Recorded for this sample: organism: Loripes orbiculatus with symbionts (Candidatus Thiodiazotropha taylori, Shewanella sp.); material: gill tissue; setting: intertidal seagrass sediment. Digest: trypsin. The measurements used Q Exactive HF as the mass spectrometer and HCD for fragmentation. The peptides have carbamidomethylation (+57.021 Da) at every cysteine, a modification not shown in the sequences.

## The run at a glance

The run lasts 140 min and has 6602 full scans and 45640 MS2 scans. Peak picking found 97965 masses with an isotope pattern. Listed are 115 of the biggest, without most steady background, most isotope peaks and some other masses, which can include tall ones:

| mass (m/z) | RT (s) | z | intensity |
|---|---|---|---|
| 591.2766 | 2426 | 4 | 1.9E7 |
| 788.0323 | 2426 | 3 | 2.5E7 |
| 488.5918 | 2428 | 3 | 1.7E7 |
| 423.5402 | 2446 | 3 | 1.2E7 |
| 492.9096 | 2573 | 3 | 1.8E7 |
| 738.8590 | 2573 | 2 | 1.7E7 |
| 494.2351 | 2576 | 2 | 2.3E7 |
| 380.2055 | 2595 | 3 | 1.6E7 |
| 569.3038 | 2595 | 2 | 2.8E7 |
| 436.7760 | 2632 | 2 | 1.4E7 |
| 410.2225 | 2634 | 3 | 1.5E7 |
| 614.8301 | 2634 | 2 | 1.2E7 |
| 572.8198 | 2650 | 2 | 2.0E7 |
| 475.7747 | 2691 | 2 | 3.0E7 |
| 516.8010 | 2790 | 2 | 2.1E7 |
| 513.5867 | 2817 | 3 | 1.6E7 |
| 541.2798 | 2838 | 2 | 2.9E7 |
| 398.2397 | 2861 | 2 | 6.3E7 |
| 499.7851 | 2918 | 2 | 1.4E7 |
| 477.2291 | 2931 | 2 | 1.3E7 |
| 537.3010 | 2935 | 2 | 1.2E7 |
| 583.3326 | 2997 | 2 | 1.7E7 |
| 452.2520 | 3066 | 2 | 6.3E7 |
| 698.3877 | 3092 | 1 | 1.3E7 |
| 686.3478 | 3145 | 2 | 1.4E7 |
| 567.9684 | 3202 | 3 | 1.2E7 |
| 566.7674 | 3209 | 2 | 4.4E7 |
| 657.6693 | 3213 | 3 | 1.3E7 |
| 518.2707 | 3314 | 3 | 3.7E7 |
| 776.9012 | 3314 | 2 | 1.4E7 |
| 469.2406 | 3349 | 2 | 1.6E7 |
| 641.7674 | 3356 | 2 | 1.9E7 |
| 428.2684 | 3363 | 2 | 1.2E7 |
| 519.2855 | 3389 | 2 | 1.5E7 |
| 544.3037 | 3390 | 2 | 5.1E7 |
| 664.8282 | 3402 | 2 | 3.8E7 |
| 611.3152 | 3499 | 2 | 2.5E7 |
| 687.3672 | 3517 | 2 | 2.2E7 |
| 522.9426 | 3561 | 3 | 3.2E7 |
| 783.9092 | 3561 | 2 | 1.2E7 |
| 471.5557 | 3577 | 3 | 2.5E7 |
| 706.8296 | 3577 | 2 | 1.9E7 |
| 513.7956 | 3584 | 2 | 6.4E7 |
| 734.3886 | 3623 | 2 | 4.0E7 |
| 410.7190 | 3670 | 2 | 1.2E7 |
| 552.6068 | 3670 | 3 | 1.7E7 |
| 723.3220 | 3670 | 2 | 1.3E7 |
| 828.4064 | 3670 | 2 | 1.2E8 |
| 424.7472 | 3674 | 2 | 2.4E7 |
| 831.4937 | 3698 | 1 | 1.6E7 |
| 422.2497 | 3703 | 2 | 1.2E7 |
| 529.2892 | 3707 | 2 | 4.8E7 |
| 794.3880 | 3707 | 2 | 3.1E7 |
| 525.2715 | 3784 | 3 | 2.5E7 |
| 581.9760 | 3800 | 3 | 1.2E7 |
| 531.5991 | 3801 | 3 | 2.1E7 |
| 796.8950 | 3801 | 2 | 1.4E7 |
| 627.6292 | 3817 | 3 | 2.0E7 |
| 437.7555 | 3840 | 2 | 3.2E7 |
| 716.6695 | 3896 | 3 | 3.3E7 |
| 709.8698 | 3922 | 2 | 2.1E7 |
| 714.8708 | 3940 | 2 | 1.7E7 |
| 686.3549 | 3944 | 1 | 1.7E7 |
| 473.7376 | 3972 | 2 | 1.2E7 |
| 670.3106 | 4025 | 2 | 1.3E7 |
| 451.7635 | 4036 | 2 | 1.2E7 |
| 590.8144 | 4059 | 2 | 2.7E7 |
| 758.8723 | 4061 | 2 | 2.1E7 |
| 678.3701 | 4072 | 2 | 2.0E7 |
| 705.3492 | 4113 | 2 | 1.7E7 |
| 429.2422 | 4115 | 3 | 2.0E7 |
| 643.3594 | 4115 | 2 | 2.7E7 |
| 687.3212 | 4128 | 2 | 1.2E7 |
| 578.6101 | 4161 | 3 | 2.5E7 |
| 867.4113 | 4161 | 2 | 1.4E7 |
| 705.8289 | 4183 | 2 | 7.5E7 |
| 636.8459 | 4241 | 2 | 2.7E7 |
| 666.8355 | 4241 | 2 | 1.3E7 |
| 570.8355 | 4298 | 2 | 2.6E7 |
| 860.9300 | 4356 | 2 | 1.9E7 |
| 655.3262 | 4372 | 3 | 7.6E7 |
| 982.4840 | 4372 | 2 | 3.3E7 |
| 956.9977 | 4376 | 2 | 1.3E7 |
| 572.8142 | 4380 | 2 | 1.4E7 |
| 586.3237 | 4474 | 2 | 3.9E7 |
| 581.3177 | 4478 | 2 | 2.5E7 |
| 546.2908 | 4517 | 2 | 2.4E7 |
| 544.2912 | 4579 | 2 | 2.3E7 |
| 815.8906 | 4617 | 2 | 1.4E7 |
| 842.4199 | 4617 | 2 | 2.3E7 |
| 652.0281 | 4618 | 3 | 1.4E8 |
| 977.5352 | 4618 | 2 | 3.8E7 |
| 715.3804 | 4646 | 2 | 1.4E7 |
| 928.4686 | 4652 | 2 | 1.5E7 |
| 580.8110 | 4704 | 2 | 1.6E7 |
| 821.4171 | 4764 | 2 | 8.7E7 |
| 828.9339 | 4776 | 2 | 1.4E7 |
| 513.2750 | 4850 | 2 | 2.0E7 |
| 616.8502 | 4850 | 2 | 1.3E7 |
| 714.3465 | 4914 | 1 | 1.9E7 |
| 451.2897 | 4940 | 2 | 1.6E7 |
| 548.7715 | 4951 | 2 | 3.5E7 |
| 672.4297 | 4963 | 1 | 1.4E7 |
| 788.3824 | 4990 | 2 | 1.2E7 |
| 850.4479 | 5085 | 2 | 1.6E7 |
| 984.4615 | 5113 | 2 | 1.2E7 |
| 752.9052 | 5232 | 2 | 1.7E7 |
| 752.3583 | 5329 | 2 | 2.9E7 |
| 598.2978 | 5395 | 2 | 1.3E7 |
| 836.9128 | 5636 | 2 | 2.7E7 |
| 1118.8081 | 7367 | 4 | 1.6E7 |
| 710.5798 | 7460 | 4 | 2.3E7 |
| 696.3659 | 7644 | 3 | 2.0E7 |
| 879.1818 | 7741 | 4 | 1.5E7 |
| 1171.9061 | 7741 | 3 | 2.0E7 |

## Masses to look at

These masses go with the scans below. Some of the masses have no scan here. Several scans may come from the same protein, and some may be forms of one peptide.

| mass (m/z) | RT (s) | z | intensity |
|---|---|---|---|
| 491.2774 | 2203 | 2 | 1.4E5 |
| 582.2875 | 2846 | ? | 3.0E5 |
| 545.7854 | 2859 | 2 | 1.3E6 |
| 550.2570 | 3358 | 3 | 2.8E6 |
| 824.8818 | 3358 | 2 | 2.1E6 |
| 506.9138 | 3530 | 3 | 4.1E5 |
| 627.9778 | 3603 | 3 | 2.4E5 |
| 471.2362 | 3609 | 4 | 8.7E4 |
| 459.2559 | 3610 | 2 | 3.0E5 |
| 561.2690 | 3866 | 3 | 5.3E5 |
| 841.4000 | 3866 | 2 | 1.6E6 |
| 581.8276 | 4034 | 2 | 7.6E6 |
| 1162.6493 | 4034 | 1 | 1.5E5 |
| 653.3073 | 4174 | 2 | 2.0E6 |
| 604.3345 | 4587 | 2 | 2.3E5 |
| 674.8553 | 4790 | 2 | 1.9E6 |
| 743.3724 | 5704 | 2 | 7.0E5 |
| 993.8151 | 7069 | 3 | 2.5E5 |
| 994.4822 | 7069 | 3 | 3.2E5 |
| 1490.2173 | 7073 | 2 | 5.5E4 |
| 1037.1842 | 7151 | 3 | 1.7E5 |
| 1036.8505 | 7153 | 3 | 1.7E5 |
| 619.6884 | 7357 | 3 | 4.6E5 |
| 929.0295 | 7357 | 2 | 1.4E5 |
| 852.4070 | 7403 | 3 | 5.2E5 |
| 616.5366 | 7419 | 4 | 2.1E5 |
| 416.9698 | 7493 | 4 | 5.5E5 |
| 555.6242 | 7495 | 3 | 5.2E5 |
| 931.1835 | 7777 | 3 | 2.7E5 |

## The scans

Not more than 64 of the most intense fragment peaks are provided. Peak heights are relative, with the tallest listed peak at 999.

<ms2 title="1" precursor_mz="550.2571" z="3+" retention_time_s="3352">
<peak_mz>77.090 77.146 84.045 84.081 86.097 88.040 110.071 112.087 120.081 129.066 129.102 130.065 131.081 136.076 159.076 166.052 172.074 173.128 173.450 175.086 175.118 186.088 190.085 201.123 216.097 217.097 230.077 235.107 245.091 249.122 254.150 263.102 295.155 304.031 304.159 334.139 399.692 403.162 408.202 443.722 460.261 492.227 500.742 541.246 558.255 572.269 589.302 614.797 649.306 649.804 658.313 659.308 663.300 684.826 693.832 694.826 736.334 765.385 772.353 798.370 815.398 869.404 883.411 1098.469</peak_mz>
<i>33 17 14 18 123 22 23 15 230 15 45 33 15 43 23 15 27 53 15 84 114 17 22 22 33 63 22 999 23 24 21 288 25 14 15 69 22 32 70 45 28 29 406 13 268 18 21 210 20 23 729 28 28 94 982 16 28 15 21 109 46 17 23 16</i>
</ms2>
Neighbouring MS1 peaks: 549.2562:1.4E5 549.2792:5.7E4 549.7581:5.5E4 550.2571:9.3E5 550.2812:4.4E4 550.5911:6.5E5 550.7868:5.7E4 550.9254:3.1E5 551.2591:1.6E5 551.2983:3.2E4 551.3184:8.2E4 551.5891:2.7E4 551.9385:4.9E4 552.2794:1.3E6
Assignment: DFASIDNAPEERER
Confidence: 0.99
Annotated peaks:
- 175.118: y1
- 304.159: y2
- 460.261: y3
- 589.302: y4
- 295.155: y4++
- 815.398: y6
- 408.202: y6++
- 443.722: y7++
- 500.742: y8++
- 558.255: y9++
- 614.797: y10++
- 658.313: y11++
- 693.832: y12++
- 263.102: b2
- 334.139: b3
- 798.370: y6-NH3
- 399.692: y6-NH3++
- 869.404: y7-NH3
- 492.227: y8-NH3++
- 1098.469: y9-NH3
- 649.306: y11-H2O++
- 649.804: y11-NH3++
- 684.826: y12-H2O++
- 245.091: b2-H2O
- 403.162: b4-H2O
- 88.040: a1
- 235.107: a2
- 131.081: internal AS-CO
- 159.076: internal AS
- 173.128: internal SI-CO
- 186.088: internal NA
- 201.123: internal SI
- 230.077: internal DN
- 84.045: E-H2O immonium
- 86.097: L/I immonium
- 112.087: R-NH3 immonium
- 120.081: F immonium

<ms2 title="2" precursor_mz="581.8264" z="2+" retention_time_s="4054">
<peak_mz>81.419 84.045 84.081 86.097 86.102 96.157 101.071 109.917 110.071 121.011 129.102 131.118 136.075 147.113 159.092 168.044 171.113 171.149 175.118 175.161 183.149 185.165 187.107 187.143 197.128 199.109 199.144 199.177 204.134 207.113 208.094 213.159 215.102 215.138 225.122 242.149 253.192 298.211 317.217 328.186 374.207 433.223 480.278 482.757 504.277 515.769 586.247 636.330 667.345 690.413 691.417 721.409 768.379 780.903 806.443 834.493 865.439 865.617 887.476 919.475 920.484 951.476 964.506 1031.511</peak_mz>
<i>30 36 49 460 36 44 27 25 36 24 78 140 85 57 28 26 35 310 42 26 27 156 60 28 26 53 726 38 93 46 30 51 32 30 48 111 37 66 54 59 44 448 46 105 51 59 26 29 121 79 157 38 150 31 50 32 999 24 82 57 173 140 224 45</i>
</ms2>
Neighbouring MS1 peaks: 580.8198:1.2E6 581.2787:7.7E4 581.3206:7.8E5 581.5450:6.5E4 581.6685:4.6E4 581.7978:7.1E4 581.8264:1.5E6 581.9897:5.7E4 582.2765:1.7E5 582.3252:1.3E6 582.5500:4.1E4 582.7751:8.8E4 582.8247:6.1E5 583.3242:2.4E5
Assignment: VVVPTYVTER
Confidence: 0.99
From: Molybdopterin-dependent oxidoreductase (JAZ07_09075, A0A9E4P588, Candidatus Thiodiazotropha)
Annotated peaks:
- 175.118: y1
- 504.277: y4
- 667.345: y5
- 768.379: y6
- 865.439: y7
- 433.223: y7++
- 964.506: y8
- 482.757: y8++
- 199.144: b2
- 298.211: b3
- 171.149: a2
- 171.113: internal PT-CO
- 197.128: internal VP
- 199.109: internal PT
- 84.045: E-H2O immonium
- 136.075: Y immonium

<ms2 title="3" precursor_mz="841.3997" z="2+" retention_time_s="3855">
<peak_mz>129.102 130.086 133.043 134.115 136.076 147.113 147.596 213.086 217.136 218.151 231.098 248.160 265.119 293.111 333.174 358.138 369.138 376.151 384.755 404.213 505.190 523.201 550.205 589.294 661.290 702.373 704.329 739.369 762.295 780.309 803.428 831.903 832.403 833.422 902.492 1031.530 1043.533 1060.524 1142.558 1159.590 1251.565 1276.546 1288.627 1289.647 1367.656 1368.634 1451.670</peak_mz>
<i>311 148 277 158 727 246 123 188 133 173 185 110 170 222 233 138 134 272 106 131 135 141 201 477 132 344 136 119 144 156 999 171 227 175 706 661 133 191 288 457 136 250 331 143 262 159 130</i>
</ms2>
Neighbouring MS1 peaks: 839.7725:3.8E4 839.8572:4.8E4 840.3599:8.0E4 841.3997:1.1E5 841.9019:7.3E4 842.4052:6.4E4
Assignment: ETYEQEVTLNAADAK
Confidence: 0.99
From: Molybdopterin-dependent oxidoreductase (JAZ07_09075, A0A9E4P588, Candidatus Thiodiazotropha)
Annotated peaks:
- 147.113: y1
- 218.151: y2
- 333.174: y3
- 404.213: y4
- 589.294: y6
- 702.373: y7
- 803.428: y8
- 902.492: y9
- 1031.530: y10
- 1159.590: y11
- 1288.627: y12
- 231.098: b2
- 523.201: b4
- 780.309: b6
- 129.102: y1-H2O
- 130.086: y1-NH3
- 1142.558: y11-NH3
- 213.086: b2-H2O
- 376.151: b3-H2O
- 505.190: b4-H2O
- 762.295: b6-H2O
- 832.403: precursor-H2O++
- 265.119: internal TY
- 293.111: internal YE
- 136.076: Y immonium

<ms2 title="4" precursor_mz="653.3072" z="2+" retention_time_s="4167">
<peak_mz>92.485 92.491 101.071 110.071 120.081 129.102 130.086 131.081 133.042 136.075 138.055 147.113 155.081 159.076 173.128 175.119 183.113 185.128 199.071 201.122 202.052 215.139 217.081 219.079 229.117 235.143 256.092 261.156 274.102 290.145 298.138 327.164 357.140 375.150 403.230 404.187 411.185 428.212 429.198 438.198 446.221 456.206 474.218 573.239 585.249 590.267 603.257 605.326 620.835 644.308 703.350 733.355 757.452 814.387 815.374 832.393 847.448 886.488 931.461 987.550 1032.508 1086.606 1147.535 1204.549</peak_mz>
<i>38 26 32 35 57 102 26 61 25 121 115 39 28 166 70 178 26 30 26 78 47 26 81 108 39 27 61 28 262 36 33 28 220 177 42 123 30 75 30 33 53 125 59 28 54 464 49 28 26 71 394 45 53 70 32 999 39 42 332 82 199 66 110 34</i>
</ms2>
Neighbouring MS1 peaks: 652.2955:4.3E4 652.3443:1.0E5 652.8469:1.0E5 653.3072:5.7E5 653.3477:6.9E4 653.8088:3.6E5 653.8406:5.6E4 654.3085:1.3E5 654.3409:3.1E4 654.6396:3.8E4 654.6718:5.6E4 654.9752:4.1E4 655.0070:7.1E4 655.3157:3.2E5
Assignment: TGDTVEIWNDR
Confidence: 0.99
From: Molybdopterin-dependent oxidoreductase (JAZ07_09075, A0A9E4P588, Candidatus Thiodiazotropha)
Annotated peaks:
- 175.119: y1
- 290.145: y2
- 404.187: y3
- 590.267: y4
- 703.350: y5
- 832.393: y6
- 931.461: y7
- 1032.508: y8
- 1147.535: y9
- 1204.549: y10
- 159.076: b2
- 274.102: b3
- 375.150: b4
- 474.218: b5
- 603.257: b6
- 573.239: y4-NH3
- 814.387: y6-H2O
- 256.092: b3-H2O
- 357.140: b4-H2O
- 456.206: b5-H2O
- 585.249: b6-H2O
- 131.081: a2
- 446.221: a5
- 173.128: internal TV-CO
- 183.113: internal TV-H2O
- 199.071: internal DT-H2O
- 201.122: internal TV
- 217.081: internal DT
- 229.117: internal VE

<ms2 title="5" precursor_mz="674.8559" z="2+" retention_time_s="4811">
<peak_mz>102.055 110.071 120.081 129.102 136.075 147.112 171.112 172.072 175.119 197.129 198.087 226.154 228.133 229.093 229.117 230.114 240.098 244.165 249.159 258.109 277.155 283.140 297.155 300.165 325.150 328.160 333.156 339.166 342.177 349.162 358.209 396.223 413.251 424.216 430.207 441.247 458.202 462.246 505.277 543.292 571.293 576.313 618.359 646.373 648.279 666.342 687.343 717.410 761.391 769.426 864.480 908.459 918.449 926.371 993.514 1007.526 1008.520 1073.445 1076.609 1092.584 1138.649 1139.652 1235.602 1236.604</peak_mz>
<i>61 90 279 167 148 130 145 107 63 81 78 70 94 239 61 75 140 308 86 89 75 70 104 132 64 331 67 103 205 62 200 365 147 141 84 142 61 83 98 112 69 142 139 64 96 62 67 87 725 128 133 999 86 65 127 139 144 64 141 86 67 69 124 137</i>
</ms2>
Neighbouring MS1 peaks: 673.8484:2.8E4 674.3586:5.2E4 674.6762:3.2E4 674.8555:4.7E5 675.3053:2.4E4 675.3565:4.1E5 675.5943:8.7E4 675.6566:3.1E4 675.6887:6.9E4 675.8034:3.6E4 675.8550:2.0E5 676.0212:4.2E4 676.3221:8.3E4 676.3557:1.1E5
Assignment: IGGNVFGQAFNPK
Confidence: 0.99
From: Molybdopterin-dependent oxidoreductase (JAZ07_09075, A0A9E4P588, Candidatus Thiodiazotropha)
Annotated peaks:
- 147.112: y1
- 244.165: y2
- 358.209: y3
- 505.277: y4
- 576.313: y5
- 761.391: y7
- 908.459: y8
- 1007.526: y9
- 1235.602: y12
- 171.112: b2
- 228.133: b3
- 342.177: b4
- 441.247: b5
- 129.102: y1-H2O
- 226.154: y2-H2O
- 687.343: y6-NH3
- 325.150: b4-NH3
- 424.216: b5-NH3
- 571.293: b6-NH3
- 413.251: a5
- 666.342: precursor-NH3++
- 172.072: internal GN
- 229.093: internal GGN
- 328.160: internal GGNV
- 333.156: internal FGQ
- 430.207: internal AFNP
- 120.081: F immonium
- 1008.520: y9 isotope
- 1236.604: y12 isotope

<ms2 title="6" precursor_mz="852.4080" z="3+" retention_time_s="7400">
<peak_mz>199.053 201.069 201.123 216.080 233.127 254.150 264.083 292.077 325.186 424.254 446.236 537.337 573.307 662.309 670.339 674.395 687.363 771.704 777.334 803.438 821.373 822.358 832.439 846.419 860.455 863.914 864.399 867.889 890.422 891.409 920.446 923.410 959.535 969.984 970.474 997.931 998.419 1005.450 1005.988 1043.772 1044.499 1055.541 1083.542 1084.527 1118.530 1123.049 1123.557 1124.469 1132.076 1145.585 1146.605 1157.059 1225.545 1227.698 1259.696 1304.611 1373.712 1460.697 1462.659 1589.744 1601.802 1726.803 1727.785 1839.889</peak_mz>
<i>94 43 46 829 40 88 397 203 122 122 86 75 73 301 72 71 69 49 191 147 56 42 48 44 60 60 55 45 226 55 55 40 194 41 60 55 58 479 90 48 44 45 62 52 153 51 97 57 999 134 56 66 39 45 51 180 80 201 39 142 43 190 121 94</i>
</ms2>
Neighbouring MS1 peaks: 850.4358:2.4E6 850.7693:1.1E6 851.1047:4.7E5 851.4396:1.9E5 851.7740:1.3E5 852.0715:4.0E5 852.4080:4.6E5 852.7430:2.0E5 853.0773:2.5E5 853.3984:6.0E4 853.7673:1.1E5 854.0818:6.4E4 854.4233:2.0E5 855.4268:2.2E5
Assignment: CMPGVAVLHEGVWIDLDSEGVDR isolated at M+1
Confidence: 0.99
From: Molybdopterin-dependent oxidoreductase (JAZ07_09075, A0A9E4P588, Candidatus Thiodiazotropha)
Annotated peaks:
- 446.236: y4
- 662.309: y6
- 777.334: y7
- 890.422: y8
- 1005.450: y9
- 1118.530: y10
- 1304.611: y11
- 1460.697: y13
- 1589.744: y14
- 1726.803: y15
- 863.914: y15++
- 1839.889: y16
- 920.446: y16++
- 969.984: y17++
- 1083.542: y20++
- 1132.076: y21++
- 292.077: b2
- 1123.557: y21-NH3++
- 264.083: a2
- 254.150: internal PGV
- 325.186: internal PGVA
- 424.254: internal PGVAV
- 537.337: internal PGVAVL

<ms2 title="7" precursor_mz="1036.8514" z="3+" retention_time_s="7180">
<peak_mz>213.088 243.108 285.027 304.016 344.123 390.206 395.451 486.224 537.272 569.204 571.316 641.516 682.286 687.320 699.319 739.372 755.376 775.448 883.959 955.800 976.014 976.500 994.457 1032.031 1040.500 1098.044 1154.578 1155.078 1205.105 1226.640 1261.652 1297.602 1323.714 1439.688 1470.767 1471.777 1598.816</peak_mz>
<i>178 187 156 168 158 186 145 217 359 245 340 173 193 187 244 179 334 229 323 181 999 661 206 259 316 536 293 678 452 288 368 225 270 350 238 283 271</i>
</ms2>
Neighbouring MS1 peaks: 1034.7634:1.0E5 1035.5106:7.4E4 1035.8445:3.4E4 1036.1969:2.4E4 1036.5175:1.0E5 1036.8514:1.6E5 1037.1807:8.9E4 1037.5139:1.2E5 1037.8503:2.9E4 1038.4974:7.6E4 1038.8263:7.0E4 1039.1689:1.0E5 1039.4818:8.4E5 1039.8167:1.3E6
Assignment: AGNPDMLTLDEPSPAGAFAYNTVLCNIKK isolated at M+1
Confidence: 0.90
From: Molybdopterin-dependent oxidoreductase (JAZ07_09075, A0A9E4P588, Candidatus Thiodiazotropha)
Annotated peaks:
- 775.448: y6
- 1323.714: y11
- 1470.767: y12
- 1598.816: y14
- 883.959: y16++
- 976.014: y18++
- 1098.044: y20++
- 1154.578: y21++
- 1205.105: y22++
- 1261.652: y23++
- 243.108: b3
- 699.319: b7
- 1032.031: y19-NH3++
- 569.204: b6-NH3
- 682.286: b7-NH3
- 213.088: internal PD
- 1155.078: y21++ isotope
- 1471.777: y12 isotope

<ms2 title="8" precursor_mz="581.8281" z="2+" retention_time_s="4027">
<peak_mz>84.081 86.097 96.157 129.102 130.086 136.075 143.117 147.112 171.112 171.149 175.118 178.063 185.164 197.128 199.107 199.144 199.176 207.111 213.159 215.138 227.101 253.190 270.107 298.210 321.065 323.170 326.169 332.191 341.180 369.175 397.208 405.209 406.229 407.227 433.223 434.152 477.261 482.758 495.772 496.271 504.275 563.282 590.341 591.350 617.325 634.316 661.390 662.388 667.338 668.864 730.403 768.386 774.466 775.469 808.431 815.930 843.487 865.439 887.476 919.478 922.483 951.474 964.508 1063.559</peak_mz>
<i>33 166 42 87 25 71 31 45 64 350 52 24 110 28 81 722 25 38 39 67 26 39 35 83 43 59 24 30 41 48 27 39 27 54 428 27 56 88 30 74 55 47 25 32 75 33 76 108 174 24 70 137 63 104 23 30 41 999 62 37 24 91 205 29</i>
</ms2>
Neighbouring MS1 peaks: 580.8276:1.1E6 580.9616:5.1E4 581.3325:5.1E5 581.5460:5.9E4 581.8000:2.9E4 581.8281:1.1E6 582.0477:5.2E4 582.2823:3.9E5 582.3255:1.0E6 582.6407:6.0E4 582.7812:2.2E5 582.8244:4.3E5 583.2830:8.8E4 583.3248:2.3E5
The same precursor as scan 2 and at about the same time. Recurring here: that scan's y1, y4, y5, y6, y7, y7++, y8 and y8++.
Assignment: VVVPTYVTER
Confidence: 0.99
From: Molybdopterin-dependent oxidoreductase (JAZ07_09075, A0A9E4P588, Candidatus Thiodiazotropha)
Annotated peaks:
- 175.118: y1
- 405.209: y3
- 504.275: y4
- 667.338: y5
- 768.386: y6
- 865.439: y7
- 433.223: y7++
- 964.508: y8
- 482.758: y8++
- 199.144: b2
- 298.210: b3
- 171.149: a2
- 171.112: internal PT-CO
- 197.128: internal VP
- 199.107: internal PT
- 136.075: Y immonium

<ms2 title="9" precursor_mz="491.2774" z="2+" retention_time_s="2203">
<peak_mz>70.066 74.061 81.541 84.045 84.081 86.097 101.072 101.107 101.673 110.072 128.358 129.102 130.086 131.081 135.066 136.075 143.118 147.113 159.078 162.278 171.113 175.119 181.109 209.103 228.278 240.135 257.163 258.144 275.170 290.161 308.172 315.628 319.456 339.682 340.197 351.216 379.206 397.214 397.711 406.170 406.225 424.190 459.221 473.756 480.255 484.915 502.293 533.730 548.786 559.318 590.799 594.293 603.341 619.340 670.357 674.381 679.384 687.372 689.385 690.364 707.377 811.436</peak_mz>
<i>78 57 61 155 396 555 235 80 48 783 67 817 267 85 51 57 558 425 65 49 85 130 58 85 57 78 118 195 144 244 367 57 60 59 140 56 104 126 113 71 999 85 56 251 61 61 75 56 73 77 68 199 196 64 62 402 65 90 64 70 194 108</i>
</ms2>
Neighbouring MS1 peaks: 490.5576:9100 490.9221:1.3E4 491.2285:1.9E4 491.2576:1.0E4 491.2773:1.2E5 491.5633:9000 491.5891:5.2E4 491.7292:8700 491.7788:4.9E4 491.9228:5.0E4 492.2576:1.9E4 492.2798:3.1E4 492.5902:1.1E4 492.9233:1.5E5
Assignment: GLHATNIQK
Confidence: 0.99
From: Cold shock-like protein CspD (cspD, A0A9E4U2N7, Candidatus Thiodiazotropha)
Annotated peaks:
- 147.113: y1
- 275.170: y2
- 502.293: y4
- 603.341: y5
- 674.381: y6
- 811.436: y7
- 406.225: y7++
- 171.113: b2
- 308.172: b3
- 379.206: b4
- 480.255: b5
- 594.293: b6
- 707.377: b7
- 129.102: y1-H2O
- 130.086: y1-NH3
- 258.144: y2-NH3
- 397.214: y7-H2O++
- 397.711: y7-NH3++
- 290.161: b3-H2O
- 689.385: b7-H2O
- 690.364: b7-NH3
- 143.118: a2
- 679.384: a7
- 181.109: internal HA-CO
- 209.103: internal HA
- 424.190: internal HATN
- 74.061: T immonium
- 84.045: Q-NH3 immonium
- 84.081: K-NH3 immonium
- 86.097: L/I immonium
- 101.072: Q immonium
- 101.107: K immonium
- 110.072: H immonium

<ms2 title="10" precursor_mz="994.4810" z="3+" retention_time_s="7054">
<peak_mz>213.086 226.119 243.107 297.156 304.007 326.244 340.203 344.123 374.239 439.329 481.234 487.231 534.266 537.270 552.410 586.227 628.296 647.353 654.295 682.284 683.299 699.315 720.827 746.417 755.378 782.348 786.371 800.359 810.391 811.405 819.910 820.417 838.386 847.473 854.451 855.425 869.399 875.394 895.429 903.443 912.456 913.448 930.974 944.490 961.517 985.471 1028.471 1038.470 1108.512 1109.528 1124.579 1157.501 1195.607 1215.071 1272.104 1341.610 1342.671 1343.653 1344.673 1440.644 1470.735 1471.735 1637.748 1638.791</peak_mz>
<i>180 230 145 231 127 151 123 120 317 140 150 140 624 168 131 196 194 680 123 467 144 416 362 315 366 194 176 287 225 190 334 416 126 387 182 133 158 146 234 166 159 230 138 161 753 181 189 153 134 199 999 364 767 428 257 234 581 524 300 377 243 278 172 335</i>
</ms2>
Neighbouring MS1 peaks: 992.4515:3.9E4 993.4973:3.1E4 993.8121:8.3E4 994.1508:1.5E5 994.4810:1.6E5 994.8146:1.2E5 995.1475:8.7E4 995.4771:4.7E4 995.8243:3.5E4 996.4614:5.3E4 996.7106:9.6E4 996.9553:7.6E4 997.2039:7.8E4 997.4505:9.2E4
Assignment: AGNPDMLTLDEPSPAGAFAYNTVLCNIK isolated at M+2
Confidence: 0.99
From: Molybdopterin-dependent oxidoreductase (JAZ07_09075, A0A9E4P588, Candidatus Thiodiazotropha)
Annotated peaks:
- 374.239: y3
- 534.266: y4
- 647.353: y5
- 746.417: y6
- 847.473: y7
- 961.517: y8
- 1124.579: y9
- 1195.607: y10
- 1342.671: y11
- 1470.735: y13
- 819.910: y15++
- 243.107: b3
- 586.227: b6
- 699.315: b7
- 800.359: b8
- 913.448: b9
- 1028.471: b10
- 1157.501: b11
- 1341.610: b13
- 1637.748: b17
- 944.490: y8-NH3
- 811.405: y15-NH3++
- 903.443: y17-NH3++
- 682.284: b7-NH3
- 782.348: b8-H2O
- 895.429: b9-H2O
- 213.086: internal PD
- 226.119: internal PAG
- 297.156: internal PAGA
- 487.231: internal VLCN
- 820.417: y15++ isotope
- 1471.735: y13 isotope

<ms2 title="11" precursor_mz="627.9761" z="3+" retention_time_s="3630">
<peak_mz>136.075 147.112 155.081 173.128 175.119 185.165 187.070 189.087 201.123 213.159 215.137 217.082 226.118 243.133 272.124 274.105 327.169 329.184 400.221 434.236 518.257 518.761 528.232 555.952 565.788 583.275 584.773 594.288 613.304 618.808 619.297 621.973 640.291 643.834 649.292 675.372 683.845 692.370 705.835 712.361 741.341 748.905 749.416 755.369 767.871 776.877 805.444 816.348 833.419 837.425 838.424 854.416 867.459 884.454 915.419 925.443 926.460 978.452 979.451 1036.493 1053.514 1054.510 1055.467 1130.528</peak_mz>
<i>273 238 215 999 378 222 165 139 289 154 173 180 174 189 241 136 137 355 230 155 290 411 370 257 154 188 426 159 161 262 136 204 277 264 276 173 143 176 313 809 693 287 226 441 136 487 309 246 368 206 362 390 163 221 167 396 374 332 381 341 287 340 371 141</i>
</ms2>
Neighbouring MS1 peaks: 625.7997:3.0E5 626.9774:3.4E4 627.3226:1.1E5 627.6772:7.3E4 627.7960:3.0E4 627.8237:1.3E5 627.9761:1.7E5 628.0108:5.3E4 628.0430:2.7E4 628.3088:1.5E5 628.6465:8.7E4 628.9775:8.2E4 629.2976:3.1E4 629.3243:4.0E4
Assignment: TDLEHRPGWDQLATSR
Confidence: 0.99
From: Molybdopterin-dependent oxidoreductase (JAZ07_09075, A0A9E4P588, Candidatus Thiodiazotropha)
Annotated peaks:
- 175.119: y1
- 434.236: y4
- 675.372: y6
- 565.788: y10++
- 643.834: y11++
- 712.361: y12++
- 776.877: y13++
- 518.257: y13+++
- 833.419: y14++
- 555.952: y14+++
- 217.082: b2
- 854.416: b15++
- 329.184: y6-H2O++
- 767.871: y13-H2O++
- 189.087: a2
- 621.973: precursor-H2O+++

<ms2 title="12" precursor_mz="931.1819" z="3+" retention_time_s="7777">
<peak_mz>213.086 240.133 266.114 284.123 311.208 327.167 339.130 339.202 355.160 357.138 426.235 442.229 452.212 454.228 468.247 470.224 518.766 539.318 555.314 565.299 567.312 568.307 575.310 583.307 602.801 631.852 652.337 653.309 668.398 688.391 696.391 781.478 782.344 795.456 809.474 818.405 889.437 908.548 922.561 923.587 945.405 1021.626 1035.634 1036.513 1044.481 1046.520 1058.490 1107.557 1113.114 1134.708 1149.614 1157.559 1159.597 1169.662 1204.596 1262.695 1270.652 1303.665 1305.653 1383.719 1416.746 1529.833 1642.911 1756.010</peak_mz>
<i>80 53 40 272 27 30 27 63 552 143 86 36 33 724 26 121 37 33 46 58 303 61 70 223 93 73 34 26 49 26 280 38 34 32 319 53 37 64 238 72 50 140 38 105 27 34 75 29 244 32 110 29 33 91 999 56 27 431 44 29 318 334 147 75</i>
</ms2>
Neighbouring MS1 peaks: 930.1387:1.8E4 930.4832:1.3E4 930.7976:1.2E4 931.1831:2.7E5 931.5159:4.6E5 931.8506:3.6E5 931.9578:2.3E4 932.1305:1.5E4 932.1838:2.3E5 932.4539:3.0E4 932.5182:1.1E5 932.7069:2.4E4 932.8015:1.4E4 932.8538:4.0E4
Assignment: none found

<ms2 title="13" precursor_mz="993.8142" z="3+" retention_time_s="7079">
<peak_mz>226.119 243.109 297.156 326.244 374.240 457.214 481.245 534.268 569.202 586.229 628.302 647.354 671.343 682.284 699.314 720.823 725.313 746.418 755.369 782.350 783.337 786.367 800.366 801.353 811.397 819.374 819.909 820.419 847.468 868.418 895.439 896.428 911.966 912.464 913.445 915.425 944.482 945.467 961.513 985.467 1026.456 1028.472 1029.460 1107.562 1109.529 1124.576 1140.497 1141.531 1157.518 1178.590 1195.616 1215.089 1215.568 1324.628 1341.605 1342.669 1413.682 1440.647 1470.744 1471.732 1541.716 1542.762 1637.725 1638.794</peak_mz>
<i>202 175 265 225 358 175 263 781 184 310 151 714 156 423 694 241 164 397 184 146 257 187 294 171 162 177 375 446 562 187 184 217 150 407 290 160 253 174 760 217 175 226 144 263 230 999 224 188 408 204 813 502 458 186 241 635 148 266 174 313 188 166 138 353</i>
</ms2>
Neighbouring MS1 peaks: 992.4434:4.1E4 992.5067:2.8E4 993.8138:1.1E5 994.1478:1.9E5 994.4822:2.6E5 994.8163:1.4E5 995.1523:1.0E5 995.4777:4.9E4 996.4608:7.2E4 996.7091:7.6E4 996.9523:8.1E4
Assignment: AGNPDMLTLDEPSPAGAFAYNTVLCNIK
Confidence: 0.99
From: Molybdopterin-dependent oxidoreductase (JAZ07_09075, A0A9E4P588, Candidatus Thiodiazotropha)
Annotated peaks:
- 374.240: y3
- 534.268: y4
- 647.354: y5
- 746.418: y6
- 847.468: y7
- 961.513: y8
- 1124.576: y9
- 1195.616: y10
- 1342.669: y11
- 1470.744: y13
- 819.909: y15++
- 911.966: y17++
- 243.109: b3
- 586.229: b6
- 699.314: b7
- 800.366: b8
- 913.445: b9
- 1028.472: b10
- 1157.518: b11
- 1341.605: b13
- 1637.725: b17
- 944.482: y8-NH3
- 1107.562: y9-NH3
- 1178.590: y10-NH3
- 811.397: y15-NH3++
- 569.202: b6-NH3
- 682.284: b7-NH3
- 782.350: b8-H2O
- 783.337: b8-NH3
- 895.439: b9-H2O
- 896.428: b9-NH3
- 1140.497: b11-NH3
- 226.119: internal PAG
- 297.156: internal PAGA
- 457.214: internal PDML
- 671.343: internal PDMLTL

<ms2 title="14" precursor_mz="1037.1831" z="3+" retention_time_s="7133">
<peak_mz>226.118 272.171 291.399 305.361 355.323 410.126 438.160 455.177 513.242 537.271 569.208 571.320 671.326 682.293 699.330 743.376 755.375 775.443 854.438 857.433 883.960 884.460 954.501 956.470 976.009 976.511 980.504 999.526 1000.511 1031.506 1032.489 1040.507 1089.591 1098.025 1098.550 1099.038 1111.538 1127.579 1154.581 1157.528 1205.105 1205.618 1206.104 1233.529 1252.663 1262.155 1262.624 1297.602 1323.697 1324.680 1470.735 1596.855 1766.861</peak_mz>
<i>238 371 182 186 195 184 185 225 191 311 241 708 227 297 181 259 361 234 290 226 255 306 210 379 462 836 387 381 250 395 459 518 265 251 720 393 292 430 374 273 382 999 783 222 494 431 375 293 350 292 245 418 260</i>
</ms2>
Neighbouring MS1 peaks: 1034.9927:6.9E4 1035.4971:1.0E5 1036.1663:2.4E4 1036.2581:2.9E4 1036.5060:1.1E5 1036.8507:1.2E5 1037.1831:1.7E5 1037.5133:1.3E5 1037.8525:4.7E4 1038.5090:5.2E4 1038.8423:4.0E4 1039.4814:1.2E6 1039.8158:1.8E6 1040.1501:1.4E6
Assignment: AGNPDMLTLDEPSPAGAFAYNTVLCNIKK isolated at M+2
Confidence: 0.90
From: Molybdopterin-dependent oxidoreductase (JAZ07_09075, A0A9E4P588, Candidatus Thiodiazotropha)
Annotated peaks:
- 775.443: y6
- 1089.591: y9
- 1252.663: y10
- 1323.697: y11
- 883.960: y16++
- 976.009: y18++
- 1040.507: y19++
- 1098.025: y20++
- 1154.581: y21++
- 1205.105: y22++
- 455.177: b5
- 1157.528: b11
- 1031.506: y19-H2O++
- 438.160: b5-NH3
- 569.208: b6-NH3
- 682.293: b7-NH3
- 226.118: internal PAG
- 884.460: y16++ isotope
- 976.511: y18++ isotope

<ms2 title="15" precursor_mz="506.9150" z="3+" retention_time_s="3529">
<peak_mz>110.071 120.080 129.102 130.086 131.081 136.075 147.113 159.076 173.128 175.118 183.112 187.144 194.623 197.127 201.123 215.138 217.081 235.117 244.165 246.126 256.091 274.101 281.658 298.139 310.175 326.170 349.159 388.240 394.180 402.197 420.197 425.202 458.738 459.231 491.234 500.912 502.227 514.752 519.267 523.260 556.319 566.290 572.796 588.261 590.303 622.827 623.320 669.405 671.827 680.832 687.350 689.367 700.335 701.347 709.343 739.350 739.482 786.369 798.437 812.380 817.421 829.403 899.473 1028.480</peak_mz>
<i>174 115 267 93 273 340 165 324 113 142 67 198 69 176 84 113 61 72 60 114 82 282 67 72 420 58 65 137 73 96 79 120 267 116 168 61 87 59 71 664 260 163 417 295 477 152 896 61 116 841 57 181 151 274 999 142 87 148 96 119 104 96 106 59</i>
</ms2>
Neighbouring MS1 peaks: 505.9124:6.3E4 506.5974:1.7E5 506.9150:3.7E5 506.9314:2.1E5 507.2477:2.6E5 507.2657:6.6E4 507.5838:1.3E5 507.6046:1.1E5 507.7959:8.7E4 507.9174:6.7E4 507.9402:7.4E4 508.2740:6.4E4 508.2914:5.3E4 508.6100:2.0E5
Compared with scan 4, the neutral mass is about 213.12 Da heavier. Recurring here: scan 4's b2, b3 and y1.
Assignment: TGDTVEIWNDRGR
Confidence: 0.99
From: Molybdopterin-dependent oxidoreductase (JAZ07_09075, A0A9E4P588, Candidatus Thiodiazotropha)
Annotated peaks:
- 175.118: y1
- 388.240: y3
- 194.623: y3++
- 402.197: y6++
- 458.738: y7++
- 523.260: y8++
- 572.796: y9++
- 623.320: y10++
- 680.832: y11++
- 709.343: y12++
- 159.076: b2
- 274.101: b3
- 786.369: y6-NH3
- 1028.480: y8-NH3
- 514.752: y8-NH3++
- 671.827: y11-H2O++
- 700.335: y12-H2O++
- 256.091: b3-H2O
- 131.081: a2
- 500.912: precursor-H2O+++
- 173.128: internal TV-CO
- 183.112: internal TV-H2O
- 201.123: internal TV
- 217.081: internal DT
Probably co-isolated: VPHNAAVQIYDYK (3+), giving y1 147.113, b2 197.127, y2 310.175, y3 425.202, b5 519.267, y4 588.261, b6 590.303, b7 689.367, y5 701.347, y6 829.403

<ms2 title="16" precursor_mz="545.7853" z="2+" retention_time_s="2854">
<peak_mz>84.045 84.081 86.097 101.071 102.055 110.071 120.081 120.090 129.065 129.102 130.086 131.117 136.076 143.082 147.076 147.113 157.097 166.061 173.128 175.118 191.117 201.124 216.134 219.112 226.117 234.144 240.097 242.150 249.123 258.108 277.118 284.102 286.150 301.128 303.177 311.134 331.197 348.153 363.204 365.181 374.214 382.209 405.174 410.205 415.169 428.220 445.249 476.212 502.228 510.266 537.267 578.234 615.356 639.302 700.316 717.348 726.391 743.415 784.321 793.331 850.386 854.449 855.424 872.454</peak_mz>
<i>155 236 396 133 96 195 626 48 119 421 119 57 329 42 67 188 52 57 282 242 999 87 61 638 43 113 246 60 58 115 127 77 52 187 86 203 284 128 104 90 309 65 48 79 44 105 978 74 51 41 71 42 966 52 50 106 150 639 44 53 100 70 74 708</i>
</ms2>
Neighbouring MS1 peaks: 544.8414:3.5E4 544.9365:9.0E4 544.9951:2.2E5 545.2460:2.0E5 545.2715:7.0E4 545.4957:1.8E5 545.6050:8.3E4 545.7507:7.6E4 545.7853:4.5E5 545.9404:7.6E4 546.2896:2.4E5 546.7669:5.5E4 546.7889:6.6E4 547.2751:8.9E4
Assignment: AFEQAVAAQR
Confidence: 0.99
From: Transcriptional regulator (KME65_02650, A0A944M614, Candidatus Thiodiazotropha)
Annotated peaks:
- 175.118: y1
- 303.177: y2
- 374.214: y3
- 445.249: y4
- 615.356: y6
- 743.415: y7
- 872.454: y8
- 510.266: y9++
- 219.112: b2
- 348.153: b3
- 476.212: b4
- 717.348: b7
- 286.150: y2-NH3
- 428.220: y4-NH3
- 726.391: y7-NH3
- 854.449: y8-H2O
- 855.424: y8-NH3
- 191.117: a2
- 537.267: precursor-NH3++
- 143.082: internal AA
- 240.097: internal EQ-H2O
- 242.150: internal AVA
- 249.123: internal FE-CO
- 258.108: internal EQ
- 277.118: internal FE
- 405.174: internal FEQ
- 84.045: E-H2O immonium
- 101.071: Q immonium
- 102.055: E immonium
- 120.081: F immonium

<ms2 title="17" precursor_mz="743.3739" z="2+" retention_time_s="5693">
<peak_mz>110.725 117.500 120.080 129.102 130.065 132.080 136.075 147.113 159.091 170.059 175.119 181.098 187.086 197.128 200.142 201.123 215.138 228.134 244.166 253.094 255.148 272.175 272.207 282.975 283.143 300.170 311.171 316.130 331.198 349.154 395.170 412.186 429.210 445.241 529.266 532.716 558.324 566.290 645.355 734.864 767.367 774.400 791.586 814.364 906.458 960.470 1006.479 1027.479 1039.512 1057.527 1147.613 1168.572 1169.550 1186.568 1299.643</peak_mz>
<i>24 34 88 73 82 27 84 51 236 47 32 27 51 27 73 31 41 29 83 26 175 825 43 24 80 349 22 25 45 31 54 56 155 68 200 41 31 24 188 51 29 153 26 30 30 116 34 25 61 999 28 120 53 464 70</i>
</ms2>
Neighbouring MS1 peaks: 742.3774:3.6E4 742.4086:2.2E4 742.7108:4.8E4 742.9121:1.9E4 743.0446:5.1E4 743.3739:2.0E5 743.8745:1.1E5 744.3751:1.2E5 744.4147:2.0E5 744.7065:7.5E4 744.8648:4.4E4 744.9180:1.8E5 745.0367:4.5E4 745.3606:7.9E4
Assignment: WIEPWESLNSPK
Confidence: 0.99
From: Molybdopterin-dependent oxidoreductase (JAZ07_09075, A0A9E4P588, Candidatus Thiodiazotropha)
Annotated peaks:
- 147.113: y1
- 244.166: y2
- 331.198: y3
- 445.241: y4
- 558.324: y5
- 645.355: y6
- 774.400: y7
- 960.470: y8
- 1057.527: y9
- 529.266: y9++
- 1186.568: y10
- 1299.643: y11
- 300.170: b2
- 429.210: b3
- 129.102: y1-H2O
- 1039.512: y9-H2O
- 1168.572: y10-H2O
- 1169.550: y10-NH3
- 272.175: a2
- 734.864: precursor-NH3++
- 201.123: internal SL
- 228.134: internal LN
- 316.130: internal WE
- 159.091: W immonium

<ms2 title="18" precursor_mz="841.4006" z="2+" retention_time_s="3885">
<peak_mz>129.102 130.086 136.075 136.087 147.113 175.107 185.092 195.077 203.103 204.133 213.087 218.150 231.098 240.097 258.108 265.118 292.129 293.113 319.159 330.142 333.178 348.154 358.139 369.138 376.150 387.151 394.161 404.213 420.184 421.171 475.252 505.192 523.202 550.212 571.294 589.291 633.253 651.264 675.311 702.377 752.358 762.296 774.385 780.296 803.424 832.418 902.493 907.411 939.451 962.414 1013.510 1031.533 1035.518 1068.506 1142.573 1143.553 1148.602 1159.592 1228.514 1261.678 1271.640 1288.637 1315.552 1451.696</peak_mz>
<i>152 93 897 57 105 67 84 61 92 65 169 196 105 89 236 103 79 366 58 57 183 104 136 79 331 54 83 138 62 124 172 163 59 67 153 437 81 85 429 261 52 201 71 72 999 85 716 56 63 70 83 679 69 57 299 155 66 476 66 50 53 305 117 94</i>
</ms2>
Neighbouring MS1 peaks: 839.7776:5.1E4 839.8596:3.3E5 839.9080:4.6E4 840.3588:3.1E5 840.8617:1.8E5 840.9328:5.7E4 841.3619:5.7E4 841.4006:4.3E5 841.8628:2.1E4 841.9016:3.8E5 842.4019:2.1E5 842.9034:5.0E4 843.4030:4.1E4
The same precursor as scan 3. The peaks in common include that scan's y4, y6, y7, y8, y9, y10, y11 and y12.
Assignment: ETYEQEVTLNAADAK
Confidence: 0.99
From: Molybdopterin-dependent oxidoreductase (JAZ07_09075, A0A9E4P588, Candidatus Thiodiazotropha)
Annotated peaks:
- 147.113: y1
- 218.150: y2
- 333.178: y3
- 404.213: y4
- 475.252: y5
- 589.291: y6
- 702.377: y7
- 803.424: y8
- 902.493: y9
- 1031.533: y10
- 1159.592: y11
- 1288.637: y12
- 1451.696: y13
- 231.098: b2
- 394.161: b3
- 523.202: b4
- 651.264: b5
- 780.296: b6
- 129.102: y1-H2O
- 130.086: y1-NH3
- 1142.573: y11-NH3
- 213.087: b2-H2O
- 376.150: b3-H2O
- 505.192: b4-H2O
- 633.253: b5-H2O
- 762.296: b6-H2O
- 962.414: b8-H2O
- 203.103: a2
- 240.097: internal EQ-H2O
- 258.108: internal EQ
- 265.118: internal TY
- 293.113: internal YE
- 369.138: internal EQE-H2O
- 387.151: internal EQE
- 421.171: internal YEQ
- 550.212: internal YEQE
- 136.075: Y immonium

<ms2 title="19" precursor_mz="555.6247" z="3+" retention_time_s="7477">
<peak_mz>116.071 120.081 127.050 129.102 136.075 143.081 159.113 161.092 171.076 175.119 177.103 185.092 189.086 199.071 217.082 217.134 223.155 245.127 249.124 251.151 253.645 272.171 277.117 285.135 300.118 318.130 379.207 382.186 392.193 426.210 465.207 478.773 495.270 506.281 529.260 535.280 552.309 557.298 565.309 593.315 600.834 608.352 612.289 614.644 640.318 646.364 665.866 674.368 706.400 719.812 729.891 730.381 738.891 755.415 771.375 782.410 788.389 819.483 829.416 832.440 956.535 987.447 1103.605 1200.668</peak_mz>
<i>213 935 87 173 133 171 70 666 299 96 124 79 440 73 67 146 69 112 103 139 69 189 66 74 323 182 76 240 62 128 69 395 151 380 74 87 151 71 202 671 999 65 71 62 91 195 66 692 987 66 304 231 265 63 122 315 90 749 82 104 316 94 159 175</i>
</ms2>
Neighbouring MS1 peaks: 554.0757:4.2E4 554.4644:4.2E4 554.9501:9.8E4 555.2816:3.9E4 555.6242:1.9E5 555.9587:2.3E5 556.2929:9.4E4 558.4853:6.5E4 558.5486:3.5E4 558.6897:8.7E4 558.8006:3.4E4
Assignment: TSEFPFHLISPHPR
Confidence: 0.99
From: Molybdopterin-dependent oxidoreductase (JAZ07_09075, A0A9E4P588, Candidatus Thiodiazotropha)
Annotated peaks:
- 175.119: y1
- 272.171: y2
- 506.281: y4
- 253.645: y4++
- 593.315: y5
- 706.400: y6
- 819.483: y7
- 956.535: y8
- 478.773: y8++
- 1103.605: y9
- 552.309: y9++
- 1200.668: y10
- 600.834: y10++
- 674.368: y11++
- 738.891: y12++
- 782.410: y13++
- 189.086: b2
- 318.130: b3
- 729.891: y12-H2O++
- 730.381: y12-NH3++
- 171.076: b2-H2O
- 300.118: b3-H2O
- 161.092: a2
- 185.092: internal SP
- 199.071: internal SE-H2O
- 217.082: internal SE
- 217.134: internal FP-CO
- 223.155: internal HL-CO
- 245.127: internal FP
- 249.124: internal EF-CO
- 251.151: internal HL
- 277.117: internal EF
- 285.135: internal FH
- 382.186: internal PFH
- 495.270: internal PFHL
- 529.260: internal FPFH
- 608.352: internal PFHLI
- 120.081: F immonium

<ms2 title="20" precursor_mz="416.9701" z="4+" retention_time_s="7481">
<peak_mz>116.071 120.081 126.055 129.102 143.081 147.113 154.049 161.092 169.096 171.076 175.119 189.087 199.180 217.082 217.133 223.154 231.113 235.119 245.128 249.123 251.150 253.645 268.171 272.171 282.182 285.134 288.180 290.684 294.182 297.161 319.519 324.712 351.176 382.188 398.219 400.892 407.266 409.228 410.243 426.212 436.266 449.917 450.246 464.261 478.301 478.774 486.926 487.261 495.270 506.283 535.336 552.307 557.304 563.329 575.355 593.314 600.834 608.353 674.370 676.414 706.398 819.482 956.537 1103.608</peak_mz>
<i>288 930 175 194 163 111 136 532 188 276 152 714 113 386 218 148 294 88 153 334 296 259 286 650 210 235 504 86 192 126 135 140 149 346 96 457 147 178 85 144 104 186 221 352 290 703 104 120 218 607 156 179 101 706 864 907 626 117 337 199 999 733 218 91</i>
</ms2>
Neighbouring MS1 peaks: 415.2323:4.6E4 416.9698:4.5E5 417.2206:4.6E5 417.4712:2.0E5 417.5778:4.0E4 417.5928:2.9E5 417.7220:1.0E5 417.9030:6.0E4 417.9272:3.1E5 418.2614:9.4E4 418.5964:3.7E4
The same neutral mass as scan 19, at another charge and at about the same time. The peaks in common include scan 19's y6, y7, y8, y8++, y9, y9++, y10++ and y11++.
Assignment: TSEFPFHLISPHPR
Confidence: 0.99
From: Molybdopterin-dependent oxidoreductase (JAZ07_09075, A0A9E4P588, Candidatus Thiodiazotropha)
Annotated peaks:
- 175.119: y1
- 272.171: y2
- 409.228: y3
- 506.283: y4
- 253.645: y4++
- 593.314: y5
- 297.161: y5++
- 706.398: y6
- 819.482: y7
- 410.243: y7++
- 956.537: y8
- 478.774: y8++
- 319.519: y8+++
- 1103.608: y9
- 552.307: y9++
- 600.834: y10++
- 400.892: y10+++
- 674.370: y11++
- 449.917: y11+++
- 189.087: b2
- 245.128: y4-NH3++
- 171.076: b2-H2O
- 161.092: a2
- 217.082: internal SE
- 223.154: internal HL-CO
- 235.119: internal PH
- 251.150: internal HL
- 285.134: internal FH
- 382.188: internal PFH
- 398.219: internal FHL
- 495.270: internal PFHL
- 608.353: internal PFHLI
- 120.081: F immonium

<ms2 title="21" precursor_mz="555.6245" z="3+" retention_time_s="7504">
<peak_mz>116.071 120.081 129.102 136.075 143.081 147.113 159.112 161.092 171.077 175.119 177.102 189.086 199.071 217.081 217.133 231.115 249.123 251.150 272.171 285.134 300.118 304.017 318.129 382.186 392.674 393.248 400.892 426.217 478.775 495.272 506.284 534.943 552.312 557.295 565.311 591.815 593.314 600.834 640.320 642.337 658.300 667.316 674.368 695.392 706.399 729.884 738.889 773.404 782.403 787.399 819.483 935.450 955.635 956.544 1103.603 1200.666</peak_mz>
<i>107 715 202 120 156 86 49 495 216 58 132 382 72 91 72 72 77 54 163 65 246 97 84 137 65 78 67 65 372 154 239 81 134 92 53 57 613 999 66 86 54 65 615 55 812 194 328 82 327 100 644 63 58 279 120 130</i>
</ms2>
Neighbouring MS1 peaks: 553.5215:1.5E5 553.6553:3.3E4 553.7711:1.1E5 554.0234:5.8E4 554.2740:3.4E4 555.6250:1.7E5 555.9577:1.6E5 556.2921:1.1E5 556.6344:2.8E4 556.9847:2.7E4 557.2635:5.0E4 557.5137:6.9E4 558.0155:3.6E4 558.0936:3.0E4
The same neutral mass as scan 20, at another charge and at about the same time. Recurring here: that scan's y6, y7, y8, y8++, y9, y9++, y10++ and y11++.
Assignment: TSEFPFHLISPHPR
Confidence: 0.99
From: Molybdopterin-dependent oxidoreductase (JAZ07_09075, A0A9E4P588, Candidatus Thiodiazotropha)
Annotated peaks:
- 175.119: y1
- 272.171: y2
- 506.284: y4
- 593.314: y5
- 706.399: y6
- 819.483: y7
- 956.544: y8
- 478.775: y8++
- 1103.603: y9
- 552.312: y9++
- 1200.666: y10
- 600.834: y10++
- 674.368: y11++
- 738.889: y12++
- 782.403: y13++
- 189.086: b2
- 318.129: b3
- 729.884: y12-H2O++
- 773.404: y13-H2O++
- 171.077: b2-H2O
- 300.118: b3-H2O
- 161.092: a2
- 199.071: internal SE-H2O
- 217.081: internal SE
- 251.150: internal HL
- 285.134: internal FH
- 382.186: internal PFH
- 495.272: internal PFHL
- 120.081: F immonium

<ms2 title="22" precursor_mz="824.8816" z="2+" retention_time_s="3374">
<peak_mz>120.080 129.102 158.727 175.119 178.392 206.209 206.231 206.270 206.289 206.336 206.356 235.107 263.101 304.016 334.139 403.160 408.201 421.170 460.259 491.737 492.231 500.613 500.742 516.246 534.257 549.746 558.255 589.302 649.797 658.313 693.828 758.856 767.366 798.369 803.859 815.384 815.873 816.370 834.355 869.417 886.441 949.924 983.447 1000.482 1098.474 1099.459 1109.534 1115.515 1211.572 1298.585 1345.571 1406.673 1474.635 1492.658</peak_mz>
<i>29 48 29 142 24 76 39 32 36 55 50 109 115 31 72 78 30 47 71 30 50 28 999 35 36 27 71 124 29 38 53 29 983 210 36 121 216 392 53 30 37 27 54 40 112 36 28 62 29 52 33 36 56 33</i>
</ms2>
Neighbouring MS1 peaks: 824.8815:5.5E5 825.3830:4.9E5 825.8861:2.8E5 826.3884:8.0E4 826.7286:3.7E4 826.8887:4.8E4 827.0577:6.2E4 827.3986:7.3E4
The same neutral mass as scan 1, in a different charge state and at about the same time. The peaks in common include that scan's b3, y1, y3, y4, y8++, y9++, y11++ and y12++.
Assignment: DFASIDNAPEERER
Confidence: 0.99
Annotated peaks:
- 175.119: y1
- 460.259: y3
- 589.302: y4
- 886.441: y7
- 1000.482: y8
- 500.742: y8++
- 1115.515: y9
- 558.255: y9++
- 658.313: y11++
- 693.828: y12++
- 767.366: y13++
- 263.101: b2
- 334.139: b3
- 421.170: b4
- 534.257: b5
- 834.355: b8
- 1474.635: b13
- 798.369: y6-NH3
- 869.417: y7-NH3
- 983.447: y8-NH3
- 491.737: y8-H2O++
- 492.231: y8-NH3++
- 1098.474: y9-NH3
- 549.746: y9-NH3++
- 1211.572: y10-NH3
- 1298.585: y11-NH3
- 649.797: y11-NH3++
- 758.856: y13-NH3++
- 403.160: b4-H2O
- 516.246: b5-H2O
- 235.107: a2
- 815.873: precursor-H2O++
- 816.370: precursor-NH3++
- 120.080: F immonium

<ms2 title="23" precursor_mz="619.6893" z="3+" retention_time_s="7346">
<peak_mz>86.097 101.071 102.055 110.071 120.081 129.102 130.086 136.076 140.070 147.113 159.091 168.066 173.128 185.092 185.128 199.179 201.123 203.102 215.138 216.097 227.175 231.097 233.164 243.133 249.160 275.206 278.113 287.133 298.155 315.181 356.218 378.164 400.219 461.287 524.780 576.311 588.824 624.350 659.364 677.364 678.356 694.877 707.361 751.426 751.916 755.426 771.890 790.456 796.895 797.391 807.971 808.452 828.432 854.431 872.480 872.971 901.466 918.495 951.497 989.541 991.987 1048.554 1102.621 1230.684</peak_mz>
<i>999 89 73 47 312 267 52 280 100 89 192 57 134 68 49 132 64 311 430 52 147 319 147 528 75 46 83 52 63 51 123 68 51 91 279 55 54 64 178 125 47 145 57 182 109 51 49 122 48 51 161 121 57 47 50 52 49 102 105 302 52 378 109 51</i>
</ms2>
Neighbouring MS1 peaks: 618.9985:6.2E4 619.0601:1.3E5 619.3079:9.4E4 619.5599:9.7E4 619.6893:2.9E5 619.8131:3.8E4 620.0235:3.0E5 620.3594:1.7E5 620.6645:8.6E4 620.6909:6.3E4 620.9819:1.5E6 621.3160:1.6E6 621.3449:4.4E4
Assignment: IEILASQLAQITDWKK
Confidence: 0.99
From: Molybdopterin-dependent oxidoreductase (JAZ07_09075, A0A9E4P588, Candidatus Thiodiazotropha)
Annotated peaks:
- 147.113: y1
- 275.206: y2
- 461.287: y3
- 576.311: y4
- 677.364: y5
- 790.456: y6
- 918.495: y7
- 989.541: y8
- 1102.621: y9
- 1230.684: y10
- 659.364: y11++
- 694.877: y12++
- 751.426: y13++
- 807.971: y14++
- 872.480: y15++
- 243.133: b2
- 356.218: b3
- 755.426: b7
- 129.102: y1-H2O
- 130.086: y1-NH3
- 901.466: y7-NH3
- 215.138: a2
- 185.128: internal LA
- 199.179: internal IL-CO
- 216.097: internal SQ
- 227.175: internal IL
- 287.133: internal ASQ
- 315.181: internal WK
- 400.219: internal LASQ
- 86.097: L/I immonium
- 101.071: Q immonium
- 102.055: E immonium
- 159.091: W immonium

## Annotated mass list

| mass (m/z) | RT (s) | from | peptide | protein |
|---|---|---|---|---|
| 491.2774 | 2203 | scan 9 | GLHATNIQK | cspD |
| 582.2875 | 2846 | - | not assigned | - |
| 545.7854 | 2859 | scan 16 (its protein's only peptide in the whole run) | AFEQAVAAQR | Transcriptional regulator (A0A944M614) (rests on one peptide) |
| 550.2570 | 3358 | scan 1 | DFASIDNAPEERER | - |
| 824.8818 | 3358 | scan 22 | DFASIDNAPEERER | - |
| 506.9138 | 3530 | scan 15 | TGDTVEIWNDRGR | Molybdopterin-dependent oxidoreductase (A0A9E4P588) |
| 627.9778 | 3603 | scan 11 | TDLEHRPGWDQLATSR | Molybdopterin-dependent oxidoreductase (A0A9E4P588) |
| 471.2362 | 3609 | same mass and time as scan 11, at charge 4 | TDLEHRPGWDQLATSR | Molybdopterin-dependent oxidoreductase (A0A9E4P588) |
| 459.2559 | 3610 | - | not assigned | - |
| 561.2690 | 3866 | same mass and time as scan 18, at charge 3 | ETYEQEVTLNAADAK | Molybdopterin-dependent oxidoreductase (A0A9E4P588) |
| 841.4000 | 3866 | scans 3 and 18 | ETYEQEVTLNAADAK | Molybdopterin-dependent oxidoreductase (A0A9E4P588) |
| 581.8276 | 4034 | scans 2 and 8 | VVVPTYVTER | Molybdopterin-dependent oxidoreductase (A0A9E4P588) |
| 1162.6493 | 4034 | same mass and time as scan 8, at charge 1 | VVVPTYVTER | Molybdopterin-dependent oxidoreductase (A0A9E4P588) |
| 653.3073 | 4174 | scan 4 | TGDTVEIWNDR | Molybdopterin-dependent oxidoreductase (A0A9E4P588) |
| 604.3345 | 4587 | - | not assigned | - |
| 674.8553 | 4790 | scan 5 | IGGNVFGQAFNPK | Molybdopterin-dependent oxidoreductase (A0A9E4P588) |
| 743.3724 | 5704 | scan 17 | WIEPWESLNSPK | Molybdopterin-dependent oxidoreductase (A0A9E4P588) |
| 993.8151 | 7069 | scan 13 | AGNPDMLTLDEPSPAGAFAYNTVLCNIK | Molybdopterin-dependent oxidoreductase (A0A9E4P588) |
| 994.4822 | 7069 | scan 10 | AGNPDMLTLDEPSPAGAFAYNTVLCNIK isolated at M+2 | Molybdopterin-dependent oxidoreductase (A0A9E4P588) |
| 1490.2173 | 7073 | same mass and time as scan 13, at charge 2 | AGNPDMLTLDEPSPAGAFAYNTVLCNIK | Molybdopterin-dependent oxidoreductase (A0A9E4P588) |
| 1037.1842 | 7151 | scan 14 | AGNPDMLTLDEPSPAGAFAYNTVLCNIKK isolated at M+2 | Molybdopterin-dependent oxidoreductase (A0A9E4P588) |
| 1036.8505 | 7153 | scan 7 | AGNPDMLTLDEPSPAGAFAYNTVLCNIKK isolated at M+1 | Molybdopterin-dependent oxidoreductase (A0A9E4P588) |
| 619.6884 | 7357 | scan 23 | IEILASQLAQITDWKK | Molybdopterin-dependent oxidoreductase (A0A9E4P588) |
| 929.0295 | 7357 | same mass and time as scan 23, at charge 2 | IEILASQLAQITDWKK | Molybdopterin-dependent oxidoreductase (A0A9E4P588) |
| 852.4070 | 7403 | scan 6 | CMPGVAVLHEGVWIDLDSEGVDR isolated at M+1 | Molybdopterin-dependent oxidoreductase (A0A9E4P588) |
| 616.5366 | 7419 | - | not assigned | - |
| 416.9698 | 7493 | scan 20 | TSEFPFHLISPHPR | Molybdopterin-dependent oxidoreductase (A0A9E4P588) |
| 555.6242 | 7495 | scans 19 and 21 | TSEFPFHLISPHPR | Molybdopterin-dependent oxidoreductase (A0A9E4P588) |
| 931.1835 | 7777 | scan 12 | not assigned | - |

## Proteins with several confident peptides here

- Scans 2, 3, 4, 5, 6, 7, 8, 10, 11, 13, 14, 15, 17, 18, 19, 20, 21 and 23: 12 peptides of Molybdopterin-dependent oxidoreductase (JAZ07_09075, A0A9E4P588, Candidatus Thiodiazotropha). These scans cover residues 584-596, 668-683, 696-721, 736-750 and 756-846 of its 854 residues.